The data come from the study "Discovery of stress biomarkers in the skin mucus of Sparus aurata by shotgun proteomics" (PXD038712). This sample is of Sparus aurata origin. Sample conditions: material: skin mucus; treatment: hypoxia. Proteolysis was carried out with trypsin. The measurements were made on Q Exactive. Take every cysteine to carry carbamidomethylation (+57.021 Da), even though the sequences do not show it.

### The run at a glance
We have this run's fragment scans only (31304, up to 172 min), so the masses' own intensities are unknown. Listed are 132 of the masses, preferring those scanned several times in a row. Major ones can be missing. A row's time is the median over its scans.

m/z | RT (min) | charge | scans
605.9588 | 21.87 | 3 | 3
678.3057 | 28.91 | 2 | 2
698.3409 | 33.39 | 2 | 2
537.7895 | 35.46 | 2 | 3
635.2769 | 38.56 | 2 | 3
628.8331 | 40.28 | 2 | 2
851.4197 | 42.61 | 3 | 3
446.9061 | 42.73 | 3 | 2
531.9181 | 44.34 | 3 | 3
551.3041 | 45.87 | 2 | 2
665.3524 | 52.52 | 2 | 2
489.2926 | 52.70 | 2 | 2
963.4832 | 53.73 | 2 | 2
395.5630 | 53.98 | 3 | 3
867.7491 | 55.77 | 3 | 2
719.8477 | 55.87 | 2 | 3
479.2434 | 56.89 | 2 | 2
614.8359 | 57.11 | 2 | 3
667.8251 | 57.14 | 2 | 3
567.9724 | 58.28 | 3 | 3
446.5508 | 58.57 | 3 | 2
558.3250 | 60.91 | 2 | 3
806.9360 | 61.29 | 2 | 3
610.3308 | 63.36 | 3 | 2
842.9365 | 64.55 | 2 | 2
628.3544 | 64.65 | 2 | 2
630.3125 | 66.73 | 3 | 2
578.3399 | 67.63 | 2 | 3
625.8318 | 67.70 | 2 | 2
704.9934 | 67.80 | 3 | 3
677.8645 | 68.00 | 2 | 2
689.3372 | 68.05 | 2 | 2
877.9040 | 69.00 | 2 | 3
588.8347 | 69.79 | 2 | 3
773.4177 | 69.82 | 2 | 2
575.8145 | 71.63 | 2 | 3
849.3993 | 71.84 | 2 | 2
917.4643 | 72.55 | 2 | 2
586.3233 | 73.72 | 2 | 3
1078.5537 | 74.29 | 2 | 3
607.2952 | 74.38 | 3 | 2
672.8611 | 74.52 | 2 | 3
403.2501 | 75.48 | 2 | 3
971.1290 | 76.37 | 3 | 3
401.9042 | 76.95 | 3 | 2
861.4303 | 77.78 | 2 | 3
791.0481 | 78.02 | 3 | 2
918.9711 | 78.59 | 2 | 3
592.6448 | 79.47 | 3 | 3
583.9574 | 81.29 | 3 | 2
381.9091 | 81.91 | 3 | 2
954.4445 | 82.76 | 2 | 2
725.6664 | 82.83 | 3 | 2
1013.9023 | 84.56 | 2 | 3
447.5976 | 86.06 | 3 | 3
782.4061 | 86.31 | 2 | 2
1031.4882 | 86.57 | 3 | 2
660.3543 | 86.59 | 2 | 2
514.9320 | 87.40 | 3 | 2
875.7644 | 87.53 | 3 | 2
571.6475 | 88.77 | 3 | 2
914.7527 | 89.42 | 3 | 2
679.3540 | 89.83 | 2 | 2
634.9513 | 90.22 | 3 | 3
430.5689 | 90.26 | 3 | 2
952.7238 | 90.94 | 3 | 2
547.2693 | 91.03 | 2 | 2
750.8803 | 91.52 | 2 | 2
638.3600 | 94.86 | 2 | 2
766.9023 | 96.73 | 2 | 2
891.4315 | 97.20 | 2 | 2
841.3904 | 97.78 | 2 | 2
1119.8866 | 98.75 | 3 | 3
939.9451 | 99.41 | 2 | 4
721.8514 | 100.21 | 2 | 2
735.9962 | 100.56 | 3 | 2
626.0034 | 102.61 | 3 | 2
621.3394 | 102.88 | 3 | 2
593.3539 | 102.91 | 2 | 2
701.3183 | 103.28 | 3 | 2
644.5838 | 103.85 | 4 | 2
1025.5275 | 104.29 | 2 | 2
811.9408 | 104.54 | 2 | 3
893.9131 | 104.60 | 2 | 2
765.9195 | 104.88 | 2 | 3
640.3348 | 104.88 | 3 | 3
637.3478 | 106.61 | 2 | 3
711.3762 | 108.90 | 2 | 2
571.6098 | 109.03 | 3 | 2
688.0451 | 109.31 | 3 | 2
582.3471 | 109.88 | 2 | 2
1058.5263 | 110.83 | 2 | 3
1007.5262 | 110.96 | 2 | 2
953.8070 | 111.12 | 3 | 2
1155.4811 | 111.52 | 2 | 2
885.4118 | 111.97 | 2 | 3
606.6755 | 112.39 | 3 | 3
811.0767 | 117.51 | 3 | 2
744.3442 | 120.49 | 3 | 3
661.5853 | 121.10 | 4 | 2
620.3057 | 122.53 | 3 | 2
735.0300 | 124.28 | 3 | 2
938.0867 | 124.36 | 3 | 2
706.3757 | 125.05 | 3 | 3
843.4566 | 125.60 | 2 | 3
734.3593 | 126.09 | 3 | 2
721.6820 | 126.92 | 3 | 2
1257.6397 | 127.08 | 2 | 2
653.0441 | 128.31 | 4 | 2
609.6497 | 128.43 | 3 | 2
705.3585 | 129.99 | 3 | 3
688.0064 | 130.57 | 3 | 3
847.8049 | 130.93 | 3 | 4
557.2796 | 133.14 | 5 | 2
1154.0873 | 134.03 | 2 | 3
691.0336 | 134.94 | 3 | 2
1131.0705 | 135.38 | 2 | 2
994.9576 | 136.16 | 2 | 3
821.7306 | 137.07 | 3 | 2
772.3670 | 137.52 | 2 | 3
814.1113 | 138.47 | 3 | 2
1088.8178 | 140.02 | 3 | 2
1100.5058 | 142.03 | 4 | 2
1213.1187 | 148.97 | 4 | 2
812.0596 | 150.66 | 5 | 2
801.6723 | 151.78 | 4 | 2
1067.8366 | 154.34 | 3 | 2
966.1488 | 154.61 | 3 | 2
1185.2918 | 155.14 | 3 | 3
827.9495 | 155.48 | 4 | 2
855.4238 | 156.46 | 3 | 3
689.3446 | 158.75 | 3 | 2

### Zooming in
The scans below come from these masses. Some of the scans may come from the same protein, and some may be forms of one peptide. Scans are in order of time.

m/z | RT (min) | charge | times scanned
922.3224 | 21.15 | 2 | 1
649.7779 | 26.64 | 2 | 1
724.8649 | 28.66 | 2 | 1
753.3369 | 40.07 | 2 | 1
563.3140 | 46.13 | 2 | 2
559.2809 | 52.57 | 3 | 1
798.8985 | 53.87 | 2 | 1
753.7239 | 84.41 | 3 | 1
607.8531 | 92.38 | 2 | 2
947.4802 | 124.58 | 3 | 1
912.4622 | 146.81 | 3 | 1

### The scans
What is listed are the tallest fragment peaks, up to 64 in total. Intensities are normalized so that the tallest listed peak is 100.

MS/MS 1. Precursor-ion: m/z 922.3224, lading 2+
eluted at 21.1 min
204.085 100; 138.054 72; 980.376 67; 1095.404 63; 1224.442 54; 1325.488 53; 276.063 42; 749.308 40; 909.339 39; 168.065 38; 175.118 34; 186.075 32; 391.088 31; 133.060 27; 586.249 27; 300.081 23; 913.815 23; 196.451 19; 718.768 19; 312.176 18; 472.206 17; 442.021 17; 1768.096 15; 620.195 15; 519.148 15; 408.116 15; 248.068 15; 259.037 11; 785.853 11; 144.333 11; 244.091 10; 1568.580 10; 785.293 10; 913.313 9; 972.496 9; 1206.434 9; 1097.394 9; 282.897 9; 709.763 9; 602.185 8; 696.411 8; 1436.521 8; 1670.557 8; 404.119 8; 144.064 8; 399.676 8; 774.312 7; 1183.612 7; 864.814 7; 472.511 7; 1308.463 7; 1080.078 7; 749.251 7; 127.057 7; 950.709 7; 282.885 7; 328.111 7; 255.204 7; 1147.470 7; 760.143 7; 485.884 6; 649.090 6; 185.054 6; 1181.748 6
Proposed sequence: no reliable match

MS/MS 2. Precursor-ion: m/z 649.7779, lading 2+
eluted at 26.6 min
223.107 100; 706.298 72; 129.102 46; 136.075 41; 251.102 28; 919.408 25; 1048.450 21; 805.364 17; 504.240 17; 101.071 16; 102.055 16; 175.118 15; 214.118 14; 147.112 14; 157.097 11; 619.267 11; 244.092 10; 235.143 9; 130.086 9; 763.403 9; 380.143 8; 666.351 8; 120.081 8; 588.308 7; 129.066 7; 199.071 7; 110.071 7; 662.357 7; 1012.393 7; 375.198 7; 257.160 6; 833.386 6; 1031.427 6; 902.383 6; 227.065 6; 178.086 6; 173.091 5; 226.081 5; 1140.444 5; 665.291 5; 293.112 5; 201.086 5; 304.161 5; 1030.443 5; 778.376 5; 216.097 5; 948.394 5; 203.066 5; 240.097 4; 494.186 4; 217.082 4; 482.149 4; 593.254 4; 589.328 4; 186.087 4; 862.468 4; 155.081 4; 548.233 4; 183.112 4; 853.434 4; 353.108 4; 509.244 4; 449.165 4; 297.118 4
Proposed sequence: SYENVSDEAER (prob. 99%)
Matched peaks: 175.118 -> y1 +R, 304.161 -> y2 +E, 375.198 -> y3 +A, 504.240 -> y4 +E, 619.267 -> y5 +D, 706.298 -> y6 +S, 805.364 -> y7 +V, 919.408 -> y8 +N, 1048.450 -> y9 +E, 251.102 -> b2 +SY, 380.143 -> b3 +E, 494.186 -> b4 +N, 593.254 -> b5 +V, 902.383 -> y8-NH3, 1030.443 -> y9-H2O, 1031.427 -> y9-NH3, 223.107 -> a2, 173.091 -> int EA-CO, 201.086 -> int EA, 203.066 -> int SD, 214.118 -> int NV, 216.097 -> int EN-CO, 226.081 -> int EN-H2O, 244.092 -> int EN, 293.112 -> int YE, 102.055 -> imm E, 136.075 -> imm Y

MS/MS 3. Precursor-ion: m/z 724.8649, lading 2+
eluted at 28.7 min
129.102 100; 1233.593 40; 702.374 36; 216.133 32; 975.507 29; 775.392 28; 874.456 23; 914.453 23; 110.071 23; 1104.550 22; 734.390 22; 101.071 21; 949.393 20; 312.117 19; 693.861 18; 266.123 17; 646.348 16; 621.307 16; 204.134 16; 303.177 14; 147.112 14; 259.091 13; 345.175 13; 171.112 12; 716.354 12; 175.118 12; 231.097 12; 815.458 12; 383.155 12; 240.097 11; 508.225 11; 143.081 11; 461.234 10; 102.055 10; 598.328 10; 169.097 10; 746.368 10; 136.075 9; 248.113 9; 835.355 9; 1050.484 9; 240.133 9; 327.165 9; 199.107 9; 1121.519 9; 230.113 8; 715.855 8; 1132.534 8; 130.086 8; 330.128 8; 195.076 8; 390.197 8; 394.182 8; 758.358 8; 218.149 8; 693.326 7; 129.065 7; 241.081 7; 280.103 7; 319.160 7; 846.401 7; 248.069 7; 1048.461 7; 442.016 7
Proposed sequence: SKEETVETLEQR (prob. 99%)
Matched peaks: 175.118 -> y1 +R, 303.177 -> y2 +Q, 646.348 -> y5 +TLE, 775.392 -> y6 +E, 874.456 -> y7 +V, 975.507 -> y8 +T, 1104.550 -> y9 +E, 1233.593 -> y10 +E, 216.133 -> b2 +SK, 345.175 -> b3 +E, 758.358 -> y6-NH3, 199.107 -> b2-NH3, 327.165 -> b3-H2O, 715.855 -> prec-H2O^2, 716.354 -> prec-NH3^2, 101.071 -> imm Q, 102.055 -> imm E

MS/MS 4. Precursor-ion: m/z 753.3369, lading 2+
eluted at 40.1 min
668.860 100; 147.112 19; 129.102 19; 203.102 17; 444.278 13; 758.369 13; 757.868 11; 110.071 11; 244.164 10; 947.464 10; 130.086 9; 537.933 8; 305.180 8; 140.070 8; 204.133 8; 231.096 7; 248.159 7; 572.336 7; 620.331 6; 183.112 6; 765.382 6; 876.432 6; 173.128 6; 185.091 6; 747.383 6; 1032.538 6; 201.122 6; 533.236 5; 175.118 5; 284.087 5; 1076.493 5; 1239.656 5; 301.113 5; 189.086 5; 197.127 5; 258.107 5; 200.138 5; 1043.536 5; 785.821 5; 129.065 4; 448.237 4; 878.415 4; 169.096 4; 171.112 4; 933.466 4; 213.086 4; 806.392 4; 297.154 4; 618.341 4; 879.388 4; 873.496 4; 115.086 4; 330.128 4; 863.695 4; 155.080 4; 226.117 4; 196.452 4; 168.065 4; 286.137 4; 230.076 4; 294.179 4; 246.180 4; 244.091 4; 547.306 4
Proposed sequence: EGDQEAEEAVEATK (prob. 99%)
Matched peaks: 147.112 -> y1 +K, 248.159 -> y2 +T, 448.237 -> y4 +EA, 547.306 -> y5 +V, 618.341 -> y6 +A, 747.383 -> y7 +E, 876.432 -> y8 +E, 947.464 -> y9 +A, 129.102 -> y1-H2O, 130.086 -> y1-NH3, 284.087 -> b3-H2O

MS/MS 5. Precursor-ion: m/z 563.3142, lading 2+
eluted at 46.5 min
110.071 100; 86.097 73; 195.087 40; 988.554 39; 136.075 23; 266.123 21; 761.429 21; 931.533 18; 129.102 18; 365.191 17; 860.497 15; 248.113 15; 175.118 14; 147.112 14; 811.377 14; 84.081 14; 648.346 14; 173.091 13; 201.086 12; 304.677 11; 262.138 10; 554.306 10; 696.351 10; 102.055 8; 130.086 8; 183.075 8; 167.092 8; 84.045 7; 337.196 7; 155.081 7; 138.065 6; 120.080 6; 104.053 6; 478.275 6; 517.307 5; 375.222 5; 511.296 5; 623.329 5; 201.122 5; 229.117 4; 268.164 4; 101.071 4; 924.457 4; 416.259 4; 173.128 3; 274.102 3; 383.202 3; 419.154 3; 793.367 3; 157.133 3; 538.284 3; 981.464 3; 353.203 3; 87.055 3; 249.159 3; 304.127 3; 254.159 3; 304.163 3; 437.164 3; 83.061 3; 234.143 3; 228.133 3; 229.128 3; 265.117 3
Proposed sequence: HGAVIMTGIAR (prob. 99%)
Matched peaks: 175.118 -> y1 +R, 416.259 -> y4 +GIA, 517.307 -> y5 +T, 648.346 -> y6 +M, 761.429 -> y7 +I, 860.497 -> y8 +V, 931.533 -> y9 +A, 988.554 -> y10 +G, 195.087 -> b2 +HG, 266.123 -> b3 +A, 365.191 -> b4 +V, 478.275 -> b5 +I, 229.128 -> y2-NH3, 248.113 -> b3-H2O, 167.092 -> a2, 337.196 -> a4, 554.306 -> prec-H2O^2, 228.133 -> int GAV, 86.097 -> imm L/I, 104.053 -> imm M, 110.071 -> imm H
Further peaks fit a co-eluting peptide: EAIDGTYIDK/2 at m/z 562.78, with 147.112 -> y1, 201.086 -> b2, 262.138 -> y2, 375.222 -> y3, 538.284 -> y4, 696.351 -> y6, 811.377 -> y7, 924.457 -> y8

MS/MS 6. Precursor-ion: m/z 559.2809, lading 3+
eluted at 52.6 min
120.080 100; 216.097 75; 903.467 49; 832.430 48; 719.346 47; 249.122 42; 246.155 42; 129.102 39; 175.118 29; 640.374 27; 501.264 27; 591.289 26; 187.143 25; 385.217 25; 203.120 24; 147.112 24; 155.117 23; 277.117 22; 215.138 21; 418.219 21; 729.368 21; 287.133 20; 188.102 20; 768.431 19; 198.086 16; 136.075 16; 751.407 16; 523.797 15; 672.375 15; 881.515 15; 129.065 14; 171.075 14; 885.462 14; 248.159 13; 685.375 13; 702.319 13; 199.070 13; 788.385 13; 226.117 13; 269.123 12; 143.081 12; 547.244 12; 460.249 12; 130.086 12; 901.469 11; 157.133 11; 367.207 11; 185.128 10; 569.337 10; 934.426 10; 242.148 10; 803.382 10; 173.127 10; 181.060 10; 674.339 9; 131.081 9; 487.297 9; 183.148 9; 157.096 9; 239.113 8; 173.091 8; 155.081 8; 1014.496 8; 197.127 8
Proposed sequence: FEESSSQLQAAIHTK (prob. 99%)
Matched peaks: 147.112 -> y1 +K, 248.159 -> y2 +T, 385.217 -> y3 +H, 569.337 -> y5 +AI, 640.374 -> y6 +A, 768.431 -> y7 +Q, 881.515 -> y8 +L, 277.117 -> b2 +FE, 129.102 -> y1-H2O, 130.086 -> y1-NH3, 367.207 -> y3-H2O, 751.407 -> y7-NH3, 249.122 -> a2, 120.080 -> imm F

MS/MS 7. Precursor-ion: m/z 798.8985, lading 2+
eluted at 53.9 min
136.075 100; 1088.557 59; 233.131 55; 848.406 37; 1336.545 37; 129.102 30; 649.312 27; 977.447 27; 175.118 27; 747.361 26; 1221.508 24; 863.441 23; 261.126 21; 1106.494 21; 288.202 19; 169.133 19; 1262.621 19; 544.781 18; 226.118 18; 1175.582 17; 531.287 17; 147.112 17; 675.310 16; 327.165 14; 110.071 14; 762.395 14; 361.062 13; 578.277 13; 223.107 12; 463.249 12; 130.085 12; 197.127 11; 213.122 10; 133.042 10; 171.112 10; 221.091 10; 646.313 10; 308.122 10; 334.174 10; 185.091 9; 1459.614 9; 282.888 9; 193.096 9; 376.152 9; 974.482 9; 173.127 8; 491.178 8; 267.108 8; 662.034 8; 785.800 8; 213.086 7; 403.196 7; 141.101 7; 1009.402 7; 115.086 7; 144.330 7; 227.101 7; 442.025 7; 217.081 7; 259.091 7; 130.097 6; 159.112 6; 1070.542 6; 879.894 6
Proposed sequence: no reliable match
Part of the spectrum fits: M[Oxidation]LDDEETTDNELR/2 at m/z 798.83, with 175.118 -> y1, 261.126 -> b2, 288.202 -> y2, 376.152 -> b3, 491.178 -> b4, 531.287 -> y4, 646.313 -> y5, 747.361 -> y6, 848.406 -> y7, 977.447 -> y8, 1106.494 -> y9, 1336.545 -> y11

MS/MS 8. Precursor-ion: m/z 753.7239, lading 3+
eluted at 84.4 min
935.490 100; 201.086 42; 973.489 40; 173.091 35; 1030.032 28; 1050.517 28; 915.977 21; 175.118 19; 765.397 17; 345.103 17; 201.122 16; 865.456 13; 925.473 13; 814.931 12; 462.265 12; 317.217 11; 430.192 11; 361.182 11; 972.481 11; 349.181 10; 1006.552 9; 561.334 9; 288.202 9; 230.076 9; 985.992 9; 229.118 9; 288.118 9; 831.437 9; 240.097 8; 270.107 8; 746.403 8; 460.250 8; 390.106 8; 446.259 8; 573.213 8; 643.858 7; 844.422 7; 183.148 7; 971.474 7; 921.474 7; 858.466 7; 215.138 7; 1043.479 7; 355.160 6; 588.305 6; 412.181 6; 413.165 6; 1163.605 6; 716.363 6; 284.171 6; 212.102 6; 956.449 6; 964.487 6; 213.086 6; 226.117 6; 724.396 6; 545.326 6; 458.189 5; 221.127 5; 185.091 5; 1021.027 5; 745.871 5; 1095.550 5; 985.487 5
Proposed sequence: AELDTTVAERDSLGQQVEGLK (prob. 99%)
Matched peaks: 317.217 -> y3 +GLK, 446.259 -> y4 +E, 545.326 -> y5 +V, 858.466 -> y8 +GQQ, 765.397 -> y14^2, 814.931 -> y15^2 +V, 865.456 -> y16^2 +T, 915.977 -> y17^2 +T, 973.489 -> y18^2 +D, 1030.032 -> y19^2 +L, 201.086 -> b2 +AE, 964.487 -> y18-H2O^2, 1021.027 -> y19-H2O^2, 173.091 -> a2
Further peaks fit a co-eluting peptide: GGDDLDPNYVLSSR/2 at m/z 754.36, with 175.118 -> y1, 230.076 -> b3, 345.103 -> b4, 349.181 -> y3, 458.189 -> b5, 462.265 -> y4, 561.334 -> y5, 573.213 -> b6, 724.396 -> y6, 935.490 -> y8, 1050.517 -> y9, 1163.605 -> y10

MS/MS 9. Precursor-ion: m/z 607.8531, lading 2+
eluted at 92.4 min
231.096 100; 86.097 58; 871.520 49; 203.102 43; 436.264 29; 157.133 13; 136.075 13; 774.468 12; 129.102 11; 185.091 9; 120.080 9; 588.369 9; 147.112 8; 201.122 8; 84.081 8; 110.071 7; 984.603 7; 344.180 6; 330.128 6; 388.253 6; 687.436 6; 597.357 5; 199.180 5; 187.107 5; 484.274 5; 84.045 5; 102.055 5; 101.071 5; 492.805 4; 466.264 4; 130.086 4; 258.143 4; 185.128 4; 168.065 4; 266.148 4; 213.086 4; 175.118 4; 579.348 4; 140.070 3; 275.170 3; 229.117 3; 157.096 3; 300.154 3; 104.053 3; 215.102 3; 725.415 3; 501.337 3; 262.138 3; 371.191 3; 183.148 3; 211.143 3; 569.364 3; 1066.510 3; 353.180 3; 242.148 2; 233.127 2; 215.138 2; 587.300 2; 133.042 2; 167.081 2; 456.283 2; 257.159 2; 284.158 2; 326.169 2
Proposed sequence: TELPSVSLLQK (prob. 99%)
Matched peaks: 147.112 -> y1 +K, 275.170 -> y2 +Q, 388.253 -> y3 +L, 501.337 -> y4 +L, 588.369 -> y5 +S, 687.436 -> y6 +V, 774.468 -> y7 +S, 871.520 -> y8 +P, 436.264 -> y8^2, 984.603 -> y9 +L, 492.805 -> y9^2, 231.096 -> b2 +TE, 344.180 -> b3 +L, 129.102 -> y1-H2O, 130.086 -> y1-NH3, 257.159 -> y2-H2O, 258.143 -> y2-NH3, 213.086 -> b2-H2O, 326.169 -> b3-H2O, 203.102 -> a2, 157.096 -> int PS-CO, 167.081 -> int PS-H2O, 183.148 -> int LP-CO, 185.091 -> int PS, 187.107 -> int SV, 201.122 -> int SL, 211.143 -> int LP, 242.148 -> int LQ, 266.148 -> int PSV-H2O, 284.158 -> int PSV, 371.191 -> int PSVS, 484.274 -> int PSVSL, 597.357 -> int PSVSLL, 84.045 -> imm E-H2O, 84.081 -> imm K-NH3, 86.097 -> imm L/I, 101.071 -> imm Q, 102.055 -> imm E

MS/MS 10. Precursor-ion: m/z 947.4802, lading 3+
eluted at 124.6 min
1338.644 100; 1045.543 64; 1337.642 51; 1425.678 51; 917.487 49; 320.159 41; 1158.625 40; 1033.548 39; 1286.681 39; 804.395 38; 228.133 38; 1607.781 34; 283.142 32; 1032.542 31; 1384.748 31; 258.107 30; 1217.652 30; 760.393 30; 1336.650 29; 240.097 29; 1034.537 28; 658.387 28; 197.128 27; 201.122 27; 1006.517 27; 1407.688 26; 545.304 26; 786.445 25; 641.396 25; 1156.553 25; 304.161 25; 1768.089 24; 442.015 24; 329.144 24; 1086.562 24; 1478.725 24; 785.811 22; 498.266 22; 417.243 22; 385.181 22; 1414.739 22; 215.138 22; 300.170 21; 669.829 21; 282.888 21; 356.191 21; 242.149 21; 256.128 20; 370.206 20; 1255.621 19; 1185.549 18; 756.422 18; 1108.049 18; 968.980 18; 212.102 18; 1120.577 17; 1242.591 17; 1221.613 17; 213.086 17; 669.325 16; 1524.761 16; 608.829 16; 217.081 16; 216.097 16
Proposed sequence: AAGGQINSSGPSASQLQQLQMQLQLER (prob. 99%)
Matched peaks: 304.161 -> y2 +ER, 417.243 -> y3 +L, 545.304 -> y4 +Q, 658.387 -> y5 +L, 786.445 -> y6 +Q, 917.487 -> y7 +M, 1045.543 -> y8 +Q, 1158.625 -> y9 +L, 1286.681 -> y10 +Q, 1414.739 -> y11 +Q, 385.181 -> b5, 498.266 -> b6 +I, 1185.549 -> b14, 256.128 -> int PSA, 329.144 -> int SSGP, 356.191 -> int QIN, 370.206 -> int QLQ

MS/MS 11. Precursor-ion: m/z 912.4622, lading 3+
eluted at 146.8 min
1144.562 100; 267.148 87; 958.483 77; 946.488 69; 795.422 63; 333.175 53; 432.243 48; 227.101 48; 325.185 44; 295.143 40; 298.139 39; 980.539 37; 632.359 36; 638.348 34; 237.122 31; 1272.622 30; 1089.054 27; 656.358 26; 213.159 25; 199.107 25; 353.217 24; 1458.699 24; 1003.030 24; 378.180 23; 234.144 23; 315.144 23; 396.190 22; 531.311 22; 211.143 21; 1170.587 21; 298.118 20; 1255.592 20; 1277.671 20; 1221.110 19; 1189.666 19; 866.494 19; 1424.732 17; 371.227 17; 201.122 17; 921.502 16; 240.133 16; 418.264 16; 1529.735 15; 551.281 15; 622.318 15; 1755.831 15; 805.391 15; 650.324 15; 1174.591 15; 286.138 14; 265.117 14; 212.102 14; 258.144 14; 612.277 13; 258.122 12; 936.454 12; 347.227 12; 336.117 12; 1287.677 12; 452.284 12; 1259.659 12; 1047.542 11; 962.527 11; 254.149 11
Proposed sequence: FFTYGDLPLEQHLQQIEEEALSK (prob. 90%)
Matched peaks: 234.144 -> y2 +SK, 347.227 -> y3 +L, 418.264 -> y4 +A, 805.391 -> y7 +EEE, 1174.591 -> y10 +QQI, 1287.677 -> y11 +L, 1424.732 -> y12 +H, 946.488 -> y16^2, 1003.030 -> y17^2 +L, 1089.054 -> y19^2 +GD, 1170.587 -> y20^2 +Y, 1221.110 -> y21^2 +T, 295.143 -> b2 +FF, 396.190 -> b3 +T, 201.122 -> y4-NH3^2, 378.180 -> b3-H2O, 267.148 -> a2, 286.138 -> int GDL, 336.117 -> int YGD
Further peaks fit a co-eluting peptide: VLGTVGEPINPEAWQWYYTVVGEK/3 at m/z 912.46, with 213.159 -> b2, 333.175 -> y3, 371.227 -> b4, 432.243 -> y4, 531.311 -> y5, 632.359 -> y6, 656.358 -> b7, 795.422 -> y7, 866.494 -> b9, 958.483 -> y8, 980.539 -> b10, 1144.562 -> y9, 1272.622 -> y10, 1277.671 -> b13, 1458.699 -> y11, 1529.735 -> y12, 1755.831 -> y14

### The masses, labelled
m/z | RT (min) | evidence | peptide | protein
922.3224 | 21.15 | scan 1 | unknown | -
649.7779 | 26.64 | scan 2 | SYENVSDEAER | golgb1
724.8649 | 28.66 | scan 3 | SKEETVETLEQR | golgb1
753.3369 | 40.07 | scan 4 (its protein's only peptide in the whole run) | EGDQEAEEAVEATK | ZNF407 (rests on one peptide)
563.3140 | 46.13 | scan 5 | HGAVIMTGIAR | Hemoglobin subunit alpha-B-like (A0A671UGD7) (or a close relative)
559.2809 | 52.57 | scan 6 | FEESSSQLQAAIHTK | GOLGA4
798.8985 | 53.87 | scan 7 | unknown | -
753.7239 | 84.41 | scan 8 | AELDTTVAERDSLGQQVEGLK | golgb1
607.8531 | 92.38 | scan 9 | TELPSVSLLQK | Spau-UAA
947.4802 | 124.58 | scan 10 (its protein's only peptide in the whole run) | AAGGQINSSGPSASQLQQLQMQLQLER | KCMF1 (rests on one peptide)
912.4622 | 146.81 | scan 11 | FFTYGDLPLEQHLQQIEEEALSK | PITRM1

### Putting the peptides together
- Scans 2, 3 and 8: 3 peptides of Golgin B1 (golgb1, A0A671VXN4). These scans cover residues 1100-1111, 1599-1609 and 1709-1729 of its 2993 residues.